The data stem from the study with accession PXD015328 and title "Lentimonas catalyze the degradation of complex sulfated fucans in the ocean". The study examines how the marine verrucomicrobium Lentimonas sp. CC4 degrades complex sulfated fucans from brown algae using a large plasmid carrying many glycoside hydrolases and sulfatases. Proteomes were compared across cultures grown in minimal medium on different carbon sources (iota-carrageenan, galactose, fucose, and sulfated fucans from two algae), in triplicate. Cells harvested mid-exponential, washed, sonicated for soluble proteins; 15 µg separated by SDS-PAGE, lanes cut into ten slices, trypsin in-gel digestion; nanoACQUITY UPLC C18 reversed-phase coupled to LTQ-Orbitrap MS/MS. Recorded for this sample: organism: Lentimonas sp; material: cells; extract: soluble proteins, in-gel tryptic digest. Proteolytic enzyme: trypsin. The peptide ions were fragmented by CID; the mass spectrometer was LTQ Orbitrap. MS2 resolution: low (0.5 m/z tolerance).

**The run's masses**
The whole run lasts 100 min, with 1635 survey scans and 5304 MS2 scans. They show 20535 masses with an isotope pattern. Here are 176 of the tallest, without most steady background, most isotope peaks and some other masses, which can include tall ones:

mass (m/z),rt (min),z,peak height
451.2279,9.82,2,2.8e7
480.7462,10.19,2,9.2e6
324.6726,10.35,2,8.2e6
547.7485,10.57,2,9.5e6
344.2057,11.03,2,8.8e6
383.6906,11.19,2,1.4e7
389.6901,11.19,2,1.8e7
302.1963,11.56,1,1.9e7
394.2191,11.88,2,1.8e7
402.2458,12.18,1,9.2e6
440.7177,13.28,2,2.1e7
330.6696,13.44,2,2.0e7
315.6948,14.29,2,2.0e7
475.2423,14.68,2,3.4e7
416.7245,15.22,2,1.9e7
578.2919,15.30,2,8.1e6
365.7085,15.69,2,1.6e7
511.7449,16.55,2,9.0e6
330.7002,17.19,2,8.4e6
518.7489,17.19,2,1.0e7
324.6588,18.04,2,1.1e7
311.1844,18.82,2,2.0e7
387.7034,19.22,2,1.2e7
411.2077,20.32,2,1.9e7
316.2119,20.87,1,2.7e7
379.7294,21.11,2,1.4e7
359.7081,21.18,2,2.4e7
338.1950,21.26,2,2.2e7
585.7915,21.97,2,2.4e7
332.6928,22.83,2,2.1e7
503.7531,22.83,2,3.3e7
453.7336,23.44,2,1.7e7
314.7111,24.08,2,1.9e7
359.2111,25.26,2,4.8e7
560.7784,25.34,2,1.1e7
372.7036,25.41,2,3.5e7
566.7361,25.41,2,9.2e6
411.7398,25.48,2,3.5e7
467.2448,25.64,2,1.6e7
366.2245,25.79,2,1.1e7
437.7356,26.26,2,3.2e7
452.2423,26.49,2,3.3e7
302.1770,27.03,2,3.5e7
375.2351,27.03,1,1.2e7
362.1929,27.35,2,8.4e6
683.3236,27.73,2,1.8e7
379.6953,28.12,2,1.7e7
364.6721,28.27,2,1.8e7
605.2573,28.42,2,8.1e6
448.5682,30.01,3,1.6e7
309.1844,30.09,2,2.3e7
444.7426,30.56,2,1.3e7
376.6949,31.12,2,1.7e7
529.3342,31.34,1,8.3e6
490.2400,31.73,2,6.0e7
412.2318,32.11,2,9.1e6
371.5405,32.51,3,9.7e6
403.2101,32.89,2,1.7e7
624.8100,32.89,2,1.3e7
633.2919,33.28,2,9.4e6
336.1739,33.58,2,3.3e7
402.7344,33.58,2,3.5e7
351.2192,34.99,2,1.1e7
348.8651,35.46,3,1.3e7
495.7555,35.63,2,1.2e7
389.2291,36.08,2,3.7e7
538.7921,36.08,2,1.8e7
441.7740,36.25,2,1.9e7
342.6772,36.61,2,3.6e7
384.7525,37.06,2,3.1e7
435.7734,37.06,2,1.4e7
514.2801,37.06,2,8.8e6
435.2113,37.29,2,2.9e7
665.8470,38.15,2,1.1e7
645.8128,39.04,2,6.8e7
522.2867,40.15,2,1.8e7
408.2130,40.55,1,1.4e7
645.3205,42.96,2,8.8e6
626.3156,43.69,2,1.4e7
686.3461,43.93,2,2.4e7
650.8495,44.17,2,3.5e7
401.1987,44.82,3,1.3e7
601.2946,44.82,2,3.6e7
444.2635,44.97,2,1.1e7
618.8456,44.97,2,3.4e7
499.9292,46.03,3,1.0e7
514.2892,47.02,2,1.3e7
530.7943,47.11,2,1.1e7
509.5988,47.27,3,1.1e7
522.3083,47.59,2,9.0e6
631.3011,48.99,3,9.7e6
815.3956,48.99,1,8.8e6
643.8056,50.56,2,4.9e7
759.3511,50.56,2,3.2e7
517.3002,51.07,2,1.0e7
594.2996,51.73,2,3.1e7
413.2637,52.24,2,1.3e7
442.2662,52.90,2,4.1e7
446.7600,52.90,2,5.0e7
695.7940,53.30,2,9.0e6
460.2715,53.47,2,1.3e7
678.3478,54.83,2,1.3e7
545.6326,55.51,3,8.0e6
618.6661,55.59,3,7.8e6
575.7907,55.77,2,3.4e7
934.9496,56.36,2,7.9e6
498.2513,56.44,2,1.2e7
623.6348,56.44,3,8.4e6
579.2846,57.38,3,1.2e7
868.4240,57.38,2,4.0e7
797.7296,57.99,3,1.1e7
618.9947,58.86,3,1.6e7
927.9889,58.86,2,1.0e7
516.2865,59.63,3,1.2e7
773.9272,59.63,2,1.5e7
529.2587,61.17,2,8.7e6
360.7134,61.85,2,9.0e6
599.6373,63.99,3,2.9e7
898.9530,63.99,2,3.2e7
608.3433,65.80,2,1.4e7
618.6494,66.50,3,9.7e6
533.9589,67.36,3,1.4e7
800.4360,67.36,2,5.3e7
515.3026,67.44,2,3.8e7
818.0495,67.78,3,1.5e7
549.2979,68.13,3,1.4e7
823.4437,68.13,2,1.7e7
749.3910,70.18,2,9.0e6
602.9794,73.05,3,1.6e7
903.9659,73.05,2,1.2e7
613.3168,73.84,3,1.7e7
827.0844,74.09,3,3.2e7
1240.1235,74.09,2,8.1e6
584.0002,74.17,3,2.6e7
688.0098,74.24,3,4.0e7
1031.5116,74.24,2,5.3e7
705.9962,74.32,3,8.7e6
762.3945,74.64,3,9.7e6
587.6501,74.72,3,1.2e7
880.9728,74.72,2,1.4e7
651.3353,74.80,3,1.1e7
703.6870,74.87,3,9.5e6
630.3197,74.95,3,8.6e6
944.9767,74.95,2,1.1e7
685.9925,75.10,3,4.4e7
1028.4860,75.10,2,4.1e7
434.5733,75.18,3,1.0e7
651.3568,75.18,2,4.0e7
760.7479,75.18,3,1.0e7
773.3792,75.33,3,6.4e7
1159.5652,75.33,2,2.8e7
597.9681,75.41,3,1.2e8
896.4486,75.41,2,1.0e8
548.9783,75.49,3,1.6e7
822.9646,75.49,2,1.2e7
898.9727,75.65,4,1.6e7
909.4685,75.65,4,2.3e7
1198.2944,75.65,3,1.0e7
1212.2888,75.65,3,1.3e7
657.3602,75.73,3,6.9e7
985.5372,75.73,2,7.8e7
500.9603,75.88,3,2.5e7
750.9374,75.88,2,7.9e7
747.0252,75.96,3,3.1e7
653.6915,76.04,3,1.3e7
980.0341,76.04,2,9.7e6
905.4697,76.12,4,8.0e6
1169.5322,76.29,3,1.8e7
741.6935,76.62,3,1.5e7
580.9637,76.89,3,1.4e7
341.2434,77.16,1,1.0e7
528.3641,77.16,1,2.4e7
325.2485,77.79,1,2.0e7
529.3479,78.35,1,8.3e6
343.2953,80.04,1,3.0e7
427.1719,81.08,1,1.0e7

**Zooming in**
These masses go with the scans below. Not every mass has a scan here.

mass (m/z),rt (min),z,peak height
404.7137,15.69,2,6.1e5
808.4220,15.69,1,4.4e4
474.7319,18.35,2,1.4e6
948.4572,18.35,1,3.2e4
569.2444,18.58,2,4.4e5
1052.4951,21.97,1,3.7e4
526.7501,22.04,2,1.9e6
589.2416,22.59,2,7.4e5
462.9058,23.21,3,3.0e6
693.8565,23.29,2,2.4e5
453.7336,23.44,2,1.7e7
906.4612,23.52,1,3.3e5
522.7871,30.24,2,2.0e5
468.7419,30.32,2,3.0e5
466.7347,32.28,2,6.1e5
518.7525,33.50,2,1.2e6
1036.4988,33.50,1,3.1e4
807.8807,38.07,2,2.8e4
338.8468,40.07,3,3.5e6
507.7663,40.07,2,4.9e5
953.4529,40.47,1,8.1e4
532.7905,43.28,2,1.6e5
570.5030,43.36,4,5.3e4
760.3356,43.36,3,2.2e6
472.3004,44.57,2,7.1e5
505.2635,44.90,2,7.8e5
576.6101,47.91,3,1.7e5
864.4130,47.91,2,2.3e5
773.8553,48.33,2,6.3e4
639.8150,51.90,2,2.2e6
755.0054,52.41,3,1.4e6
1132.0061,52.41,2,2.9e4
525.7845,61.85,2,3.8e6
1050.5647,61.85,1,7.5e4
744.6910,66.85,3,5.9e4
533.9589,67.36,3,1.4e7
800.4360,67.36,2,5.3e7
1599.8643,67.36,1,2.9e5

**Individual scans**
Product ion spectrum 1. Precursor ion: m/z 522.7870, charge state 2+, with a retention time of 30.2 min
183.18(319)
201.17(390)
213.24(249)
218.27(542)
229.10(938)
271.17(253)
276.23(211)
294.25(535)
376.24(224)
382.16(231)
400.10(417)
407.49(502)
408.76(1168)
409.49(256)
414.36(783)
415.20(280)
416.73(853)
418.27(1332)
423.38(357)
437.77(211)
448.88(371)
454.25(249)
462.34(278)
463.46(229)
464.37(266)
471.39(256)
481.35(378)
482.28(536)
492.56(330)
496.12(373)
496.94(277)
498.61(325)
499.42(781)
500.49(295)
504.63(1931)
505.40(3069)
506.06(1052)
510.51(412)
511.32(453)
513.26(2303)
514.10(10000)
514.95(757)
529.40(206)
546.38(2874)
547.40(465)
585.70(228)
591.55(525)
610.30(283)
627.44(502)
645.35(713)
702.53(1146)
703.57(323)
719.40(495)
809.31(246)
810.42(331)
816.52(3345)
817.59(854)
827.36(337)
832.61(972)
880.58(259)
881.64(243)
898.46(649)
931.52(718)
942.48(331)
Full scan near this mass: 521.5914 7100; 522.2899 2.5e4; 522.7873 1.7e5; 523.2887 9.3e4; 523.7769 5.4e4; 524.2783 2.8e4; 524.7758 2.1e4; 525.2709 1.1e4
What it could be:
1. LDNGVQSLAK (low, 50%)
2. LDNGVQSIAK (low, 50%)
Leucine and isoleucine cannot be told apart here.
Fragment matches for the leading candidate: y2 at 218.27, b2 at 229.10, b4-H2O at 382.16, y8^2 at 408.76, y4 at 418.27, b5-H2O at 481.35, b5-NH3 at 482.28, b5 at 499.42, b5 13C at 500.49, precursor-H2O^2 at 514.10, y5-NH3 at 529.40, y5 at 546.38, y5 13C at 547.40, b6-NH3 at 610.30, y6 at 645.35, y7 at 702.53, y7 13C at 703.57, b8-NH3 at 810.42, y8 at 816.52, y8 13C at 817.59, b9-H2O at 880.58, b9 at 898.46, y9 at 931.52

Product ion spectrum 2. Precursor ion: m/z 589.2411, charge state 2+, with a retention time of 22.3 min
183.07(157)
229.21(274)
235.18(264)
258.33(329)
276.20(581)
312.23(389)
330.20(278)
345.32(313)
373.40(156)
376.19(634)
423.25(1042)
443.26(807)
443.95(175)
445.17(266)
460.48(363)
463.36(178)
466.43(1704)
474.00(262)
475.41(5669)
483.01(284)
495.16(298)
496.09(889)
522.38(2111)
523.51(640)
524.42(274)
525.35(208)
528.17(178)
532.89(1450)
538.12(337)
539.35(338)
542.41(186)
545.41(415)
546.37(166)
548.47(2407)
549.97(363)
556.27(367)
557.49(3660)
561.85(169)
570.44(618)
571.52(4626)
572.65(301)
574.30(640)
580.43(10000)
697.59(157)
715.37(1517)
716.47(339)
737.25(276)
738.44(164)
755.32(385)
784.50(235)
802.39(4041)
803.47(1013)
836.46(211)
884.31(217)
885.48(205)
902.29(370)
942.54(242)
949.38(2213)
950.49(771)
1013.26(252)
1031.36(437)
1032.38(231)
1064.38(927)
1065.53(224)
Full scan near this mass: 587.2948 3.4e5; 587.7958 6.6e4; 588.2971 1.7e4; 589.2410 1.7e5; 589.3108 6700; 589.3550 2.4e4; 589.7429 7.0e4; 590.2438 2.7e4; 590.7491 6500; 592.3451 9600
What it could be:
1. IDM(ox)SEYM(ox)EK (high, 95%)
Fragment matches: b2 at 229.21, y2 at 276.20, b3 at 376.19, y3 at 423.25, b4-H2O at 445.17, y7-H2O^2 at 466.43, y7^2 at 475.41, y8^2 at 532.89, b5-H2O at 574.30, precursor-H2O^2 at 580.43, y5 at 715.37, y5 13C at 716.47, b6-H2O at 737.25, b6-H2O 13C at 738.44, b6 at 755.32, y6 at 802.39, y6 13C at 803.47, b7-H2O at 884.31, b7 at 902.29, y7 at 949.38, y7 13C at 950.49, b8 at 1031.36, b8 13C at 1032.38, y8 at 1064.38, y8 13C at 1065.53

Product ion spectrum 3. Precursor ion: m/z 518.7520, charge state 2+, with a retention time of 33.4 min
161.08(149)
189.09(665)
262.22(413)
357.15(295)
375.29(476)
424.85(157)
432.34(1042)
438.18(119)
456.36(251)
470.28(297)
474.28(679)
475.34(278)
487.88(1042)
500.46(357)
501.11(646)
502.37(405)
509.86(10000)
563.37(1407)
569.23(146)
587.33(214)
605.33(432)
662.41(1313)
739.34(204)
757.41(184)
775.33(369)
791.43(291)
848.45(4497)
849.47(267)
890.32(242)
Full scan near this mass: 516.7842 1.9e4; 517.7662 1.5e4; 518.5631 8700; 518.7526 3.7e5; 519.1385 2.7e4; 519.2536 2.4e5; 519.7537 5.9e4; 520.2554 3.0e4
What it could be:
1. STGEVMGLDK (very high, 99%)
Fragment matches: a2 at 161.08, b2 at 189.09, y2 at 262.22, b4-H2O at 357.15, y4 at 432.34, b5-H2O at 456.36, b5 at 474.28, precursor-H2O^2 at 509.86, y5 at 563.37, b6-H2O at 587.33, b6 at 605.33, y6 at 662.41, b8-H2O at 757.41, b8 at 775.33, y7 at 791.43, y8 at 848.45, y8 13C at 849.47, b9 at 890.32

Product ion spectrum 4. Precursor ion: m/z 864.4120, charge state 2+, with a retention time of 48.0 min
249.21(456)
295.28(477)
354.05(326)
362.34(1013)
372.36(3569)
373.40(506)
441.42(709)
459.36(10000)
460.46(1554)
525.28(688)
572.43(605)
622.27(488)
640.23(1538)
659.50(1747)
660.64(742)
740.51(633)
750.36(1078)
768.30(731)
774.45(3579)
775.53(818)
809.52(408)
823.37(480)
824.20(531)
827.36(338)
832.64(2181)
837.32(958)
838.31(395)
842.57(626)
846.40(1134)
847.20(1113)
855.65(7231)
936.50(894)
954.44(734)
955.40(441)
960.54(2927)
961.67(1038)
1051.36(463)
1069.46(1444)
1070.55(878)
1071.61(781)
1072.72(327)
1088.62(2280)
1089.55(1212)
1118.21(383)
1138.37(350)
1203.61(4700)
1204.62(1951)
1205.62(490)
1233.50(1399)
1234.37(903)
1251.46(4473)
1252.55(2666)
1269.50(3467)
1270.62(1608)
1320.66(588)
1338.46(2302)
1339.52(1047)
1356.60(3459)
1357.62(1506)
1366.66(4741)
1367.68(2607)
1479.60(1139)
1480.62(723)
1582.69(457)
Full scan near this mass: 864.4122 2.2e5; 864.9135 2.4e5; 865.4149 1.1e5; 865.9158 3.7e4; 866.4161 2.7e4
What it could be:
1. M(ox)TLYDQSVDSISPQK (very high, 99%)
Fragment matches: b2 at 249.21, b3 at 362.34, y3 at 372.36, y3 13C at 373.40, y4 at 459.36, y4 13C at 460.46, b4 at 525.28, y5 at 572.43, b5-H2O at 622.27, b5 at 640.23, y6 at 659.50, y6 13C at 660.64, b6-H2O at 750.36, b6 at 768.30, y7 at 774.45, y7 13C at 775.53, a7 at 827.36, b7-H2O at 837.32, precursor-H2O^2 at 855.65, b8-H2O at 936.50, b8 at 954.44, b8 13C at 955.40, y9 at 960.54, y9 13C at 961.67, b9-H2O at 1051.36, b9 at 1069.46, y10 at 1088.62, y10 13C at 1089.55, b10-H2O at 1138.37, y11 at 1203.61, y11 13C at 1204.62, b11 at 1269.50, b11 13C at 1270.62, b12 at 1356.60, b12 13C at 1357.62, y12 at 1366.66, y12 13C at 1367.68

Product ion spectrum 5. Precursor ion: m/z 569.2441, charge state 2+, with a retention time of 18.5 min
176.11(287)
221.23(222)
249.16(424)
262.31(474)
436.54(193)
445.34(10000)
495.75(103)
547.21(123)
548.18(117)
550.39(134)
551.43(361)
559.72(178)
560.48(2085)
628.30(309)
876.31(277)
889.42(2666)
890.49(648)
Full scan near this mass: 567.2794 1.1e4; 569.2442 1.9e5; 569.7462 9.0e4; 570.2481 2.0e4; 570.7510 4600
What it could be:
1. FTPDENGDSR (high, 90%)
Fragment matches: a2 at 221.23, b2 at 249.16, y2 at 262.31, y8^2 at 445.34, precursor-H2O^2 at 560.48, b8 at 876.31, y8 at 889.42, y8 13C at 890.49

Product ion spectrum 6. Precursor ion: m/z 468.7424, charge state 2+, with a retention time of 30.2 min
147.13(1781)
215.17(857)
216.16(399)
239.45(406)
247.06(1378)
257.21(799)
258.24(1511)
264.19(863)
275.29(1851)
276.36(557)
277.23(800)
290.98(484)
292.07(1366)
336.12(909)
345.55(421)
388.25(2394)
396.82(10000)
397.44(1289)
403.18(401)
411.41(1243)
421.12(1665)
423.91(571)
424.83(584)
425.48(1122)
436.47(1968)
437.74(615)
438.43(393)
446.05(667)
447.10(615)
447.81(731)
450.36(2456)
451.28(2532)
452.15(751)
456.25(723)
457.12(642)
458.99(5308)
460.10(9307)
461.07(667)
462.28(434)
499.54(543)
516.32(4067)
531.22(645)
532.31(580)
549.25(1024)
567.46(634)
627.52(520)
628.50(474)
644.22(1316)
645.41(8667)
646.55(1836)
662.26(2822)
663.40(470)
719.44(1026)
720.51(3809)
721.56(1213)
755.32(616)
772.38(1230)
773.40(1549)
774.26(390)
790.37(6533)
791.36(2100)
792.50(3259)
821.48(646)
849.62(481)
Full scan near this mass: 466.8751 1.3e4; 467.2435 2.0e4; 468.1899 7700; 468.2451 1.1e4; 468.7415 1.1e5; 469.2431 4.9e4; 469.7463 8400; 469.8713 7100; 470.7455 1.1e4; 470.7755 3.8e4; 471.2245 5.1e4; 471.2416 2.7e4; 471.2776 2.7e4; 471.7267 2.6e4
What it could be:
1. SGFEQLQK (very high, 99%)
Fragment matches: y1 at 147.13, y2-H2O at 257.21, y2-NH3 at 258.24, a3 at 264.19, y2 at 275.29, b3 at 292.07, y3 at 388.25, y6^2 at 396.82, b4-H2O at 403.18, b4 at 421.12, y7^2 at 425.48, precursor-H2O^2 at 460.10, y4 at 516.32, b5-H2O at 531.22, b5 at 549.25, b6-H2O at 644.22, y5 at 645.41, y5 13C at 646.55, b6 at 662.26, b6 13C at 663.40, b7-H2O at 772.38, b7-NH3 at 773.40, b7-NH3 13C at 774.26, b7 at 790.37, b7 13C at 791.36, y6 at 792.50

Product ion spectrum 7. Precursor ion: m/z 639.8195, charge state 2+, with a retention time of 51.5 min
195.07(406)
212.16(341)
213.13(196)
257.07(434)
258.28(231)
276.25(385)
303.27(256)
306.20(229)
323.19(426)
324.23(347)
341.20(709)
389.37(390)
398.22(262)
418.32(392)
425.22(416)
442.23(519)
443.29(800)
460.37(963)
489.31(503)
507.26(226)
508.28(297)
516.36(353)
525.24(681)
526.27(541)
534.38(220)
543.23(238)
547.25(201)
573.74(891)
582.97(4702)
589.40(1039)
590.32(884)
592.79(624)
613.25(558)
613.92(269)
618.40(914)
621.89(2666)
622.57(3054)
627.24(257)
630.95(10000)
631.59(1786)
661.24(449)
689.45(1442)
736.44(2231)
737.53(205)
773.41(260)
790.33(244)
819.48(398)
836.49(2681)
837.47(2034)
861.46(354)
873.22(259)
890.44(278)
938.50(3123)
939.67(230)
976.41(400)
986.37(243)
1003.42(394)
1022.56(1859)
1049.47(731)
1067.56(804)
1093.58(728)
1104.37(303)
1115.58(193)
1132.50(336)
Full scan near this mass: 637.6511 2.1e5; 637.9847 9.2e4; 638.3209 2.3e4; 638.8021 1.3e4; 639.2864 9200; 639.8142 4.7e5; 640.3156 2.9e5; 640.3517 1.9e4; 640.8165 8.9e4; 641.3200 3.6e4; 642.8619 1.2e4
What it could be:
1. NPETTFEALEK (high, 90%)
Fragment matches: b2-NH3 at 195.07, b2 at 212.16, y2 at 276.25, b3-H2O at 323.19, b3 at 341.20, y3 at 389.37, b4-NH3 at 425.22, b4 at 442.23, y4-NH3 at 443.29, y4 at 460.37, b5-H2O at 525.24, y9^2 at 534.38, b5 at 543.23, y10-H2O^2 at 573.74, y10^2 at 582.97, y5 at 589.40, precursor-H2O^2 at 630.95, y6 at 736.44, y6 13C at 737.53, y7 at 837.47, b8 at 890.44, y8 at 938.50, y8 13C at 939.67, b9 at 1003.42, y9-H2O at 1049.47, y9 at 1067.56, b10-NH3 at 1115.58, b10 at 1132.50

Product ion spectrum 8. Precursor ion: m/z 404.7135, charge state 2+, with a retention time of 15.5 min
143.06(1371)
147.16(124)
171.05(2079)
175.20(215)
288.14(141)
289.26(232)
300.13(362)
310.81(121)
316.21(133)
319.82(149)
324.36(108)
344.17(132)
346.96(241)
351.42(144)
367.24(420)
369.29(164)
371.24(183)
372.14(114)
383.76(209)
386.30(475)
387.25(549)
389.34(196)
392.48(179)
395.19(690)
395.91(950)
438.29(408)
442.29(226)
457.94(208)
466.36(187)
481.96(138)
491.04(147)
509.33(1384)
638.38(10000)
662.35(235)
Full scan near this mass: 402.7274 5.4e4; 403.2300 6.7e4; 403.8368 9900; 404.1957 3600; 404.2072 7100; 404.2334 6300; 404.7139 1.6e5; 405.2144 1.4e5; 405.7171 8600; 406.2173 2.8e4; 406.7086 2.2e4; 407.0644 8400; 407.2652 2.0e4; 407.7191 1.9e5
What it could be:
1. AVEAAGYK (high, 95%)
Fragment matches: a2 at 143.06, y1 at 147.16, b2 at 171.05, b3 at 300.13, y3 at 367.24, b4 at 371.24, precursor-H2O^2 at 395.91, y4 at 438.29, b5 at 442.29, y5 at 509.33, y6 at 638.38, b7 at 662.35

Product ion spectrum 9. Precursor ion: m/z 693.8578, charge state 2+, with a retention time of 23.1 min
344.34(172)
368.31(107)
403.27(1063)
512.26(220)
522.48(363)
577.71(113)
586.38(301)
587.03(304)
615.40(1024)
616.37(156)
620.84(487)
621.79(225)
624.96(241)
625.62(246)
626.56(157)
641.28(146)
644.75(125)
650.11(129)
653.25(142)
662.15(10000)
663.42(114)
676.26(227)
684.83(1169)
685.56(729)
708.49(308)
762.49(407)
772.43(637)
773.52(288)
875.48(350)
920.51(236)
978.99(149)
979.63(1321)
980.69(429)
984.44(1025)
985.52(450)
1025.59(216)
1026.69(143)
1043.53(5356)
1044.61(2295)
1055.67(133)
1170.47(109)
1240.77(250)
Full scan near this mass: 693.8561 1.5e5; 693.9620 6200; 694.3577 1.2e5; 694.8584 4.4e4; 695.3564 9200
What it could be:
1. SGAKPALM(ox)PDANAK (very high, 99%)
Fragment matches: y4 at 403.27, b6 at 512.26, y10^2 at 522.48, y11^2 at 586.38, y6 at 615.40, y6 13C at 616.37, b13^2 at 620.84, b7 at 625.62, precursor-H2O^2 at 684.83, y7 at 762.49, b8 at 772.43, b8 13C at 773.52, y8 at 875.48, b10 at 984.44, b10 13C at 985.52, y10-H2O at 1025.59, y10-H2O 13C at 1026.69, y10 at 1043.53, y10 13C at 1044.61, b13 at 1240.77

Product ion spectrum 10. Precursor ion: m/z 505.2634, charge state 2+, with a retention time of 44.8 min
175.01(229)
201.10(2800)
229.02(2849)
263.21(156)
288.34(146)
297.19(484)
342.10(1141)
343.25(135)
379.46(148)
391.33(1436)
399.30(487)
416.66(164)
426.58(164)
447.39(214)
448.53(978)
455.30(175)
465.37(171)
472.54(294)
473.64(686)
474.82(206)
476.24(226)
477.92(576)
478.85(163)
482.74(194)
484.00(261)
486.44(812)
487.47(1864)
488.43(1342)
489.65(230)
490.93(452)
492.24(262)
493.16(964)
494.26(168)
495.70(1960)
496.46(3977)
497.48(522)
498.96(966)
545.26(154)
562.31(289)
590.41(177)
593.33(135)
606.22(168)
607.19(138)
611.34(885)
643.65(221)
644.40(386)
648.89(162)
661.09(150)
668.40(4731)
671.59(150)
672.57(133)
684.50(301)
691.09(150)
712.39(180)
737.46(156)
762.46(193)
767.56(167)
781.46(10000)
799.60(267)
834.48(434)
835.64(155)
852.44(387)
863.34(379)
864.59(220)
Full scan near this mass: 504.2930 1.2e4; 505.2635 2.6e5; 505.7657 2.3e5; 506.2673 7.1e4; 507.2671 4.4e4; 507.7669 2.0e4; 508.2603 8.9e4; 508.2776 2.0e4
What it could be:
1. DILGYEATK (very high, 99%)
Fragment matches: a2 at 201.10, b2 at 229.02, b3 at 342.10, y7^2 at 391.33, b4 at 399.30, precursor-H2O^2 at 496.46, b5 at 562.31, y5 at 611.34, y6 at 668.40, y7 at 781.46, b8 at 863.34

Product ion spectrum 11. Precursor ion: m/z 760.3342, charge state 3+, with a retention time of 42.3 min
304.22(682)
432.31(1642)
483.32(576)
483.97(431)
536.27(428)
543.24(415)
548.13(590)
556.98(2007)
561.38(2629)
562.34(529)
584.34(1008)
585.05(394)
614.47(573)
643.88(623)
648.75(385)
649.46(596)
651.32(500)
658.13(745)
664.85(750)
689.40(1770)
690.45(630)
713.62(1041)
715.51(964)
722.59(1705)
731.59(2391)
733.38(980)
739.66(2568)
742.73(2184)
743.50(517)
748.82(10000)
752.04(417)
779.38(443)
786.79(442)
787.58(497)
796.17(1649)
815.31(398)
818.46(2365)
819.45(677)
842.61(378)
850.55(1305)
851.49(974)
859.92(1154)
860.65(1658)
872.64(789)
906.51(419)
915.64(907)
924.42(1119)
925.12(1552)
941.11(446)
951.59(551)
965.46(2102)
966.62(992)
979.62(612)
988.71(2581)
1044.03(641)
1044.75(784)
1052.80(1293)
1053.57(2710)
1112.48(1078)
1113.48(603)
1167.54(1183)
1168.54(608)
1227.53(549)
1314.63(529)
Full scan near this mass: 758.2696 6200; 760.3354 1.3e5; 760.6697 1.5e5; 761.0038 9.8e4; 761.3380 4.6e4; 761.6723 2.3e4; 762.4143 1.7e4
What it could be:
1. LGEVHDGAATTDFM(ox)EQEQER (very high, 99%)
Fragment matches: y2 at 304.22, y3 at 432.31, y7^2 at 483.32, b5 at 536.27, y4-H2O at 543.24, y8^2 at 556.98, y4 at 561.38, y4 13C at 562.34, b12^2 at 584.34, y9^2 at 614.47, b6 at 651.32, b13^2 at 658.13, y10^2 at 664.85, y5 at 689.40, y11^2 at 715.51, b14-H2O^2 at 722.59, b14^2 at 731.59, b8 at 779.38, b15^2 at 796.17, y6 at 818.46, y6 13C at 819.45, b9 at 850.55, b16^2 at 859.92, y15^2 at 872.64, b17-H2O^2 at 915.64, b17^2 at 924.42, y16^2 at 941.11, b10 at 951.59, y7 at 965.46, y7 13C at 966.62, b18-H2O^2 at 979.62, b18^2 at 988.71, b19-H2O^2 at 1044.03, y8 at 1112.48, y8 13C at 1113.48, b12 at 1167.54, b12 13C at 1168.54, y9 at 1227.53, b13 at 1314.63

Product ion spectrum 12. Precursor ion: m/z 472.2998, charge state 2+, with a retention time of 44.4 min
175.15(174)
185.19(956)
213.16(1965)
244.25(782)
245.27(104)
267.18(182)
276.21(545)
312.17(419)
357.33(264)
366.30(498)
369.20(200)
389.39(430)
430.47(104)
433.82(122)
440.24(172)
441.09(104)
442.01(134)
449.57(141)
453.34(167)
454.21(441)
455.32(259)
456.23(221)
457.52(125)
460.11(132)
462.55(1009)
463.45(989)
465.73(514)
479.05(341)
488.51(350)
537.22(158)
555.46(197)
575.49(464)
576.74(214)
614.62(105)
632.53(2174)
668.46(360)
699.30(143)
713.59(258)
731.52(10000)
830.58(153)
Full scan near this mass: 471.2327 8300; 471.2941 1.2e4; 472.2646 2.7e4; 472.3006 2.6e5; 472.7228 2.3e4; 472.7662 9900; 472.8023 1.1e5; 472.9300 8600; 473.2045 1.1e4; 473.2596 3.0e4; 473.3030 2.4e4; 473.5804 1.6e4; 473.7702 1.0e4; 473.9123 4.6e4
What it could be:
1. IVVGSVLTR (very high, 99%)
Fragment matches: a2 at 185.19, b2 at 213.16, y2 at 276.21, b3 at 312.17, y7^2 at 366.30, b4 at 369.20, y3 at 389.39, y4 at 488.51, y5 at 575.49, y6 at 632.53, b7 at 668.46, y7-H2O at 713.59, y7 at 731.52

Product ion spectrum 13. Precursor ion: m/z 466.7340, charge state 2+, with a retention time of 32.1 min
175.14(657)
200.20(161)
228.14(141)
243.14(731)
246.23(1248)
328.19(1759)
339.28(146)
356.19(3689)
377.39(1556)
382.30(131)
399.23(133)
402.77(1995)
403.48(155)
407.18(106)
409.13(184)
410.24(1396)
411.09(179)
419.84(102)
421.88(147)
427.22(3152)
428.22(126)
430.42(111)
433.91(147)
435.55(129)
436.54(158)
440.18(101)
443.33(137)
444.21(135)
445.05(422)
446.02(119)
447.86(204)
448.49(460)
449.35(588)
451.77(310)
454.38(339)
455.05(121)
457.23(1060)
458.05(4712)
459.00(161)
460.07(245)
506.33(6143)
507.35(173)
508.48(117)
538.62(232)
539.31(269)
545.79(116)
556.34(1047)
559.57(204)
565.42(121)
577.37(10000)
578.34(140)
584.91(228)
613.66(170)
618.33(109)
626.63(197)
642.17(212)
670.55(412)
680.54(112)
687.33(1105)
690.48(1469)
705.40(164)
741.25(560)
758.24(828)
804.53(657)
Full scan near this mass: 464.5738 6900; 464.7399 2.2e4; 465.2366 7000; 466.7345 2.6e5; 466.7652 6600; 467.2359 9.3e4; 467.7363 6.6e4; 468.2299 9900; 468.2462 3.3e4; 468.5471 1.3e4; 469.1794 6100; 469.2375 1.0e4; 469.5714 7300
What it could be:
1. GANLAEMAR (very high, 99%)
Fragment matches: y1 at 175.14, b3 at 243.14, y2 at 246.23, a4 at 328.19, b4 at 356.19, y3 at 377.39, y7^2 at 402.77, b5-NH3 at 410.24, b5-NH3 13C at 411.09, b5 at 427.22, b5 13C at 428.22, precursor-H2O^2 at 458.05, y4 at 506.33, y4 13C at 507.35, b6-NH3 at 539.31, b6 at 556.34, y5 at 577.37, y5 13C at 578.34, b7 at 687.33, y6 at 690.48, y7 at 804.53

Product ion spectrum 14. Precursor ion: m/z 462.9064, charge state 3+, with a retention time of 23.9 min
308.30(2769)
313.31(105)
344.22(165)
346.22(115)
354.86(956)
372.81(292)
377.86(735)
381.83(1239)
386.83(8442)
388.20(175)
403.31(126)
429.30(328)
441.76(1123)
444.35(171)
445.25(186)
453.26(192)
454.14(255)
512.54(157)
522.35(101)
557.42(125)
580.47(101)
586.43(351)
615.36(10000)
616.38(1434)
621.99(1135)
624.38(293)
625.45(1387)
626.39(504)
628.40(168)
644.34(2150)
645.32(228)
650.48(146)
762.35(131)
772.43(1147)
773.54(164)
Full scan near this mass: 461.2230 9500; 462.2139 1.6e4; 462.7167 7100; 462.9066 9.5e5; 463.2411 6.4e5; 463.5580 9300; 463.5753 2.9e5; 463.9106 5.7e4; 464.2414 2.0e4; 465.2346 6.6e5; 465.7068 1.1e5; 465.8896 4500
Same neutral mass as scan 9, at another charge. The peaks in common include that scan's b7, b8, y6 and y11^2.
What it could be:
1. SGAKPALM(ox)PDANAK (very high, 99%)
Fragment matches: y6^2 at 308.30, y7-H2O^2 at 372.81, b8-H2O^2 at 377.86, y7^2 at 381.83, b8^2 at 386.83, y8-H2O^2 at 429.30, y11^2 at 586.43, y6 at 615.36, y6 13C at 616.38, y12^2 at 621.99, b7 at 625.45, b7 13C at 626.39, b8 at 772.43, b8 13C at 773.54

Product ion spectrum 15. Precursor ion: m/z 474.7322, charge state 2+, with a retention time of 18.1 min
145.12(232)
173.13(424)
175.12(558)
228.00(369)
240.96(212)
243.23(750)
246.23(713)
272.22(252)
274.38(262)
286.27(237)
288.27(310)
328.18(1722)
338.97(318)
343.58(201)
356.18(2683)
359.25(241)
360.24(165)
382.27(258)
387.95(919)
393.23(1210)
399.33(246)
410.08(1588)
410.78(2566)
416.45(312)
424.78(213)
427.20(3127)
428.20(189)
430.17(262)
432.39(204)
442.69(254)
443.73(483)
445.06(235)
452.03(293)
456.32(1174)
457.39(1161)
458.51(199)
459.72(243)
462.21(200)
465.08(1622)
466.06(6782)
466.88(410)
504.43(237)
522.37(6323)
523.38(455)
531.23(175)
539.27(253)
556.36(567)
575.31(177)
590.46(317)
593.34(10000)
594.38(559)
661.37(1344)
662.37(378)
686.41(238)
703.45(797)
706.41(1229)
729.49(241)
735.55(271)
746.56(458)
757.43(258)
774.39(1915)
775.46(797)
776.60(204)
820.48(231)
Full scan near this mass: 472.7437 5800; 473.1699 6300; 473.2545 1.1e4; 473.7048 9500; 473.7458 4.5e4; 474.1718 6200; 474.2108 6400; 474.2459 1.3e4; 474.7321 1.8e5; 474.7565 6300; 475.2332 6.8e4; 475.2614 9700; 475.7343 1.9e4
Compared with scan 13, this peptide measures about 16.00 Da heavier. Shared peaks include that scan's b3, b4, b5, b6, y1 and y2. Moved by the same mass: that scan's b7 to 703.45, y3 to 393.23, y4 to 522.37, y5 to 593.34, y6 to 706.41.
What it could be:
1. GANLAEM(ox)AR (very high, 99%)
Fragment matches: y1 at 175.12, b3 at 243.23, y2 at 246.23, b4 at 356.18, y3 at 393.23, a5 at 399.33, y7^2 at 410.78, b5 at 427.20, b5 13C at 428.20, precursor-H2O^2 at 466.06, y4 at 522.37, y4 13C at 523.38, b6-NH3 at 539.27, b6 at 556.36, y5-H2O at 575.31, y5 at 593.34, y5 13C at 594.38, b7-NH3 at 686.41, b7 at 703.45, y6 at 706.41, b8-NH3 at 757.43, b8 at 774.39, b8 13C at 775.46, y7 at 820.48

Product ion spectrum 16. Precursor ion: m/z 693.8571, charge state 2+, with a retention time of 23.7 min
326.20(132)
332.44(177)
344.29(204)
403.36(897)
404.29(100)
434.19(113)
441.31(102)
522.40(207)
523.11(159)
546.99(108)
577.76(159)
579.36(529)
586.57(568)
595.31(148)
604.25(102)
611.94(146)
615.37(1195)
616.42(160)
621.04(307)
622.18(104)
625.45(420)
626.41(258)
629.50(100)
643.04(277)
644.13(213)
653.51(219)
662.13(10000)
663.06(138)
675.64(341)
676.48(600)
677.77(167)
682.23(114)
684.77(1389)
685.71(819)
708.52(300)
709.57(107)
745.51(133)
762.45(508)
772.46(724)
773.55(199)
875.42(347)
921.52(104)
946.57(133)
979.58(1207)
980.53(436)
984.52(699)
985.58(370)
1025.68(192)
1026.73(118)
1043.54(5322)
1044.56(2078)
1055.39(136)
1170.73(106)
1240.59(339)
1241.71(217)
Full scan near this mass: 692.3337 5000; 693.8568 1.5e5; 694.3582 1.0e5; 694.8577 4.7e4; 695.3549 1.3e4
Same precursor as scan 9. Recurring here: scan 9's b13, y4, y6, y7, y8, y10, y10^2 and y11^2.
What it could be:
1. SGAKPALM(ox)PDANAK (very high, 99%)
Fragment matches: b4 at 344.29, y4 at 403.36, y4 13C at 404.29, y10^2 at 522.40, y11^2 at 586.57, y6 at 615.37, y6 13C at 616.42, b7 at 625.45, precursor-H2O^2 at 684.77, y7 at 762.45, b8 at 772.46, b8 13C at 773.55, y8 at 875.42, b10 at 984.52, b10 13C at 985.58, y10 at 1043.54, y10 13C at 1044.56, b13 at 1240.59, b13 13C at 1241.71

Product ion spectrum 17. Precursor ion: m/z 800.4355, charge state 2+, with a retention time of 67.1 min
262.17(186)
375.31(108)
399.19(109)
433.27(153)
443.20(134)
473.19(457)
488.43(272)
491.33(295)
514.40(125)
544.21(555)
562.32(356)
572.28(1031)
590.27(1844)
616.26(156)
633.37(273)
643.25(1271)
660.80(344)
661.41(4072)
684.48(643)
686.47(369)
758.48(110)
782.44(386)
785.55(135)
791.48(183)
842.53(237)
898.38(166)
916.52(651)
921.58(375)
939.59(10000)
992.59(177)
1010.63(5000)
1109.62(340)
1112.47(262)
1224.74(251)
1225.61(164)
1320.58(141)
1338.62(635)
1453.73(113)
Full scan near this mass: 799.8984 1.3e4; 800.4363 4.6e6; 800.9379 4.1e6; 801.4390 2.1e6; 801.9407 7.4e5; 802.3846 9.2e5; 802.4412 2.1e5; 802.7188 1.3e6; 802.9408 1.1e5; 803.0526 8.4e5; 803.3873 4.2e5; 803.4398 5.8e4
What it could be:
1. EVFDVAPGTPVLLDK (very high, 99%)
Fragment matches: y2 at 262.17, y3 at 375.31, b4-H2O at 473.19, y4 at 488.43, b4 at 491.33, a5 at 562.32, b5-H2O at 572.28, b5 at 590.27, a6 at 633.37, b6-H2O at 643.25, b6 at 661.41, y6 at 684.48, y13^2 at 686.47, b7 at 758.48, y8 at 842.53, b9 at 916.52, y9-H2O at 921.58, y9 at 939.59, y10-H2O at 992.59, y10 at 1010.63, y11 at 1109.62, b11 at 1112.47, y12 at 1224.74, b13 at 1338.62

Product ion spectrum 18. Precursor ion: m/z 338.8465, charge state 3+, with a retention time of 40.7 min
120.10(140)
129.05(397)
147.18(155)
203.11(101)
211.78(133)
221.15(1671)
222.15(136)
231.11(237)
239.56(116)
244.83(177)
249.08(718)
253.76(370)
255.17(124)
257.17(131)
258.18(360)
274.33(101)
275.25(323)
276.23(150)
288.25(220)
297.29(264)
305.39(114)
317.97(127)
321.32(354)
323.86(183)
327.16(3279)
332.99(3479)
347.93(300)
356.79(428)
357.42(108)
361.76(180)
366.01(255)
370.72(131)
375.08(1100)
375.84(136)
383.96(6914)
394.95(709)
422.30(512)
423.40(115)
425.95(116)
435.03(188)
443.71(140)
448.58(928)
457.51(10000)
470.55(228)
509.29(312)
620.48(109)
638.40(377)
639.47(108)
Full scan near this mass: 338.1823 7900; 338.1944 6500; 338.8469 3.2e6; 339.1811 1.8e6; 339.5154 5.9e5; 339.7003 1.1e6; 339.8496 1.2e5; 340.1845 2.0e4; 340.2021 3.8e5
What it could be:
1. TFKESFQK (very high, 99%)
Fragment matches: a2 at 221.15, b2-H2O at 231.11, b2 at 249.08, b4^2 at 253.76, y2-NH3 at 258.18, y2 at 275.25, b5-H2O^2 at 288.25, b5^2 at 297.29, precursor-H2O^3 at 332.99, y6-H2O^2 or y6-NH3^2 at 375.08, y6^2 at 383.96, y3 at 422.30, y3 13C at 423.40, y7-H2O^2 at 448.58, y7^2 at 457.51, y4 at 509.29, y5 at 638.40, y5 13C at 639.47

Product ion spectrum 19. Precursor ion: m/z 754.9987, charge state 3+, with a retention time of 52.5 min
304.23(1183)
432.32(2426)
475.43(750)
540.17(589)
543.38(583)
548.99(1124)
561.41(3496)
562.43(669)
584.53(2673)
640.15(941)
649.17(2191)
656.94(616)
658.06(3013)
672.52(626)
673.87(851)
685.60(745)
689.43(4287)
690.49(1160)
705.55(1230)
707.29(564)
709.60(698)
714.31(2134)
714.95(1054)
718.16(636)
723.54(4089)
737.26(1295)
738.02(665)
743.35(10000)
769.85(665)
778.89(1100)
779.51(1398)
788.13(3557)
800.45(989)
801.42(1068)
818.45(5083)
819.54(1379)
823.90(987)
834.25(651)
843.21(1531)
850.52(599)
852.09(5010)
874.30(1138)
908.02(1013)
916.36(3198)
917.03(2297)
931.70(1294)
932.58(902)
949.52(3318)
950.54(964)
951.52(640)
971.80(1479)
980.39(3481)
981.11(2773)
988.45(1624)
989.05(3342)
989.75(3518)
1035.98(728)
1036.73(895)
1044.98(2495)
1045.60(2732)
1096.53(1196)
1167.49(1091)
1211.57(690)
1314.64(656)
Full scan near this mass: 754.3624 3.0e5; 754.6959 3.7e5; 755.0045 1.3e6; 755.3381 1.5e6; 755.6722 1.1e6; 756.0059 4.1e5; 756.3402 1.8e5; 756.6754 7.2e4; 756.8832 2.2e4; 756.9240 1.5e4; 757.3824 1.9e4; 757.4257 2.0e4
Against scan 11, this peptide measures about 16.01 Da lighter. Recurring here: scan 11's b12^2, b13, b13^2, y2, y3, y4, y5 and y6. Shifted by that mass, divided by the ion's charge: that scan's b14^2 to 723.54, b15^2 to 788.13, b16^2 to 852.09, b17^2 to 916.36, b18^2 to 980.39.
What it could be:
1. LGEVHDGAATTDFMEQEQER (very high, 99%)
Fragment matches: y2 at 304.23, y3 at 432.32, y7^2 at 475.43, y4-H2O at 543.38, y8^2 at 548.99, y4 at 561.41, y4 13C at 562.43, b12^2 at 584.53, y10^2 at 656.94, b13^2 at 658.06, y5-NH3 at 672.52, y5 at 689.43, y5 13C at 690.49, y11^2 at 707.29, b14^2 at 723.54, b8 at 779.51, b15^2 at 788.13, y6-H2O at 800.45, y6-NH3 at 801.42, y6 at 818.45, y6 13C at 819.54, b16-H2O^2 at 843.21, b9 at 850.52, b16^2 at 852.09, b17^2 at 916.36, y7 at 949.52, y7 13C at 950.54, b18^2 at 980.39, b19-H2O^2 at 1035.98, b19^2 at 1044.98, y8 at 1096.53, b12 at 1167.49, y9 at 1211.57, b13 at 1314.64

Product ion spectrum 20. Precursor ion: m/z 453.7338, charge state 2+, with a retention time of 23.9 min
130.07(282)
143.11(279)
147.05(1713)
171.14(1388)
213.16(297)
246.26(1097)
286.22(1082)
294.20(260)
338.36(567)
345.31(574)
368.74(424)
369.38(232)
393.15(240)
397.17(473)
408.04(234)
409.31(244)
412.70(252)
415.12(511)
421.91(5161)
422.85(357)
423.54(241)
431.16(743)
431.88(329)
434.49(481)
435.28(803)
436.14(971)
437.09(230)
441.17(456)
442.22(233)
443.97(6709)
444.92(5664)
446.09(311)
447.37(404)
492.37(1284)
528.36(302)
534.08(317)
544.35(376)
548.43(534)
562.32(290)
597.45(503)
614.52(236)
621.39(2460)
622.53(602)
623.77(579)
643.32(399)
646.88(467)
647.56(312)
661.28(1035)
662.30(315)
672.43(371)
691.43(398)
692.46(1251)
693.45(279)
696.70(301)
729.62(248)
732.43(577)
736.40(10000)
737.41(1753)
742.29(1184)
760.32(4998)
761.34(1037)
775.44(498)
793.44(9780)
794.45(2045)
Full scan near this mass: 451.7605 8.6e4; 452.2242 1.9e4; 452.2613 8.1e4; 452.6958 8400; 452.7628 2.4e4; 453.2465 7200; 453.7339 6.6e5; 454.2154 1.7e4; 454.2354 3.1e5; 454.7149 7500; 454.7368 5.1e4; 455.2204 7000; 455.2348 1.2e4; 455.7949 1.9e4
What it could be:
1. LGDEM(ox)VVK (very high, 98%)
Fragment matches: a2 at 143.11, y1 at 147.05, b2 at 171.14, y2 at 246.26, b3 at 286.22, y3 at 345.31, y4 at 492.37, b5-H2O at 544.35, b5 at 562.32, y5 at 621.39, y5 13C at 622.53, b6-H2O at 643.32, b6 at 661.28, b6 13C at 662.30, a7 at 732.43, y6 at 736.40, y6 13C at 737.41, b7 at 760.32, b7 13C at 761.34, y7-H2O at 775.44, y7 at 793.44, y7 13C at 794.45

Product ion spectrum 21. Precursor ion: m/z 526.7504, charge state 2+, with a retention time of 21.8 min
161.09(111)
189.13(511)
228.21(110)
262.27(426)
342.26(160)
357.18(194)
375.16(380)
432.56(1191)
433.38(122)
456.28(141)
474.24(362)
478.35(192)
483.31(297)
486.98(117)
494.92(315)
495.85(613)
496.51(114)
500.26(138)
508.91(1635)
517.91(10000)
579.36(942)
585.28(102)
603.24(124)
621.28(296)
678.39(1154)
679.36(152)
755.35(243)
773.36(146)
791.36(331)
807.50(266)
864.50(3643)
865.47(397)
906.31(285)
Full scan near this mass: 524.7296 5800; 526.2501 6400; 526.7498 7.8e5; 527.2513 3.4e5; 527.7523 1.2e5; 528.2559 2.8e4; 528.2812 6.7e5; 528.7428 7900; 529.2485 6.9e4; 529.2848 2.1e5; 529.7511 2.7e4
Relative to scan 3, the neutral mass is about 16.00 Da heavier. Shared peaks include scan 3's b2, b5 and y2. Shifted by that mass: scan 3's b6 to 621.28, b8 to 791.36, b9 to 906.31, y5 to 579.36, y6 to 678.39.
What it could be:
1. STGEVM(ox)GLDK (very high, 99%)
Fragment matches: a2 at 161.09, b2 at 189.13, y2 at 262.27, b4 at 375.16, y8^2 at 432.56, b5-H2O at 456.28, b5 at 474.24, y9^2 at 483.31, precursor-H2O^2 at 517.91, y5 at 579.36, b6-H2O at 603.24, b6 at 621.28, y6 at 678.39, y6 13C at 679.36, b8-H2O at 773.36, b8 at 791.36, y7 at 807.50, y8 at 864.50, y8 13C at 865.47, b9 at 906.31

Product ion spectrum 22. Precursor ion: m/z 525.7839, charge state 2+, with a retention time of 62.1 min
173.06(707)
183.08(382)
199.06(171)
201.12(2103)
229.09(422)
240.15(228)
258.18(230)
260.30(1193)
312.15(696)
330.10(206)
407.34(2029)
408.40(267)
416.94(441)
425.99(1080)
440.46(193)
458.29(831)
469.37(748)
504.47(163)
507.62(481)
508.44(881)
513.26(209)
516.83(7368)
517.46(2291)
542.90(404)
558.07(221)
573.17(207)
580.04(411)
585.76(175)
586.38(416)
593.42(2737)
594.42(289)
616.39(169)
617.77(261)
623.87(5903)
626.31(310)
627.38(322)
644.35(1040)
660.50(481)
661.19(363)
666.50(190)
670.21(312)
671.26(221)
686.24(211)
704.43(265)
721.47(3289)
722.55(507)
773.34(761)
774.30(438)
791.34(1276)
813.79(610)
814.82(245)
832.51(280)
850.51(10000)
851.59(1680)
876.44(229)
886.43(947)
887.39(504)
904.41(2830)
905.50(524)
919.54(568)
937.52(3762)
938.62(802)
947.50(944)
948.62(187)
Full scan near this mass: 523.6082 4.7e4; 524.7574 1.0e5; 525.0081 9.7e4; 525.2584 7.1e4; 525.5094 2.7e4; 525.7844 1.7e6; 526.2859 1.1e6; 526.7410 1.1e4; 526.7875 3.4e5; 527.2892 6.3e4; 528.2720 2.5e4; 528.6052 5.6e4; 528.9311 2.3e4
What it could be:
1. LSEQWFLK (very high, 99%)
Fragment matches: b2-H2O at 183.08, b2 at 201.12, y2 at 260.30, b3-H2O at 312.15, b3 at 330.10, y3 at 407.34, y3 13C at 408.40, y6^2 at 425.99, b4 at 458.29, y7^2 at 469.37, precursor-H2O^2 at 516.83, y4 at 593.42, y4 13C at 594.42, b5-H2O at 626.31, b5-NH3 at 627.38, b5 at 644.35, y5-NH3 at 704.43, y5 at 721.47, y5 13C at 722.55, b6-H2O at 773.34, b6 at 791.34, y6-H2O at 832.51, y6 at 850.51, y6 13C at 851.59, b7-H2O at 886.43, b7 at 904.41, b7 13C at 905.50, y7-H2O at 919.54, y7 at 937.52, y7 13C at 938.62

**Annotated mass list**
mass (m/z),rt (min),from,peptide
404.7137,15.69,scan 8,AVEAAGYK
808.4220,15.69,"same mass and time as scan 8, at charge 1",AVEAAGYK
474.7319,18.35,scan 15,GANLAEM(ox)AR
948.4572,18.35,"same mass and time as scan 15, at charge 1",GANLAEM(ox)AR
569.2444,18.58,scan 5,FTPDENGDSR
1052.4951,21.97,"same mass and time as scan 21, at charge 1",STGEVM(ox)GLDK
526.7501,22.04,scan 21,STGEVM(ox)GLDK
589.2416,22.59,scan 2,IDM(ox)SEYM(ox)EK
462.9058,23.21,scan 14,SGAKPALM(ox)PDANAK
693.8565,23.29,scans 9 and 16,SGAKPALM(ox)PDANAK
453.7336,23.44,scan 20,LGDEM(ox)VVK
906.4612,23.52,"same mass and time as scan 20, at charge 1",LGDEM(ox)VVK
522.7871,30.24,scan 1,LDNGVQSLAK (I or L uncertain)
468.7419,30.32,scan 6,SGFEQLQK
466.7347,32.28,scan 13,GANLAEMAR
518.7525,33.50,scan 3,STGEVMGLDK
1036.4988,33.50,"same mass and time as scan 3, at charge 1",STGEVMGLDK
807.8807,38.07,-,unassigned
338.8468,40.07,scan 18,TFKESFQK
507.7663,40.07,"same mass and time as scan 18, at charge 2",TFKESFQK
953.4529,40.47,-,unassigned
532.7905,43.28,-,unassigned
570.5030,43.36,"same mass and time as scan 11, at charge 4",LGEVHDGAATTDFM(ox)EQEQER
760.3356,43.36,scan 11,LGEVHDGAATTDFM(ox)EQEQER
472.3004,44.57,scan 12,IVVGSVLTR
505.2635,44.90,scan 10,DILGYEATK
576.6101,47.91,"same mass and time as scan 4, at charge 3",M(ox)TLYDQSVDSISPQK
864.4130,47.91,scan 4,M(ox)TLYDQSVDSISPQK
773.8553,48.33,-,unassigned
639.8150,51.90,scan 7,NPETTFEALEK
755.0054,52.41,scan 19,LGEVHDGAATTDFMEQEQER
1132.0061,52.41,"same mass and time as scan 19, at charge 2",LGEVHDGAATTDFMEQEQER
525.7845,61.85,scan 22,LSEQWFLK
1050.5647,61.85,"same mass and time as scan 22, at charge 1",LSEQWFLK
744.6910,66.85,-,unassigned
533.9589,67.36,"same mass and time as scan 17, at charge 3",EVFDVAPGTPVLLDK
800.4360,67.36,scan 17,EVFDVAPGTPVLLDK
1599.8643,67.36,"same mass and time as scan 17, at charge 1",EVFDVAPGTPVLLDK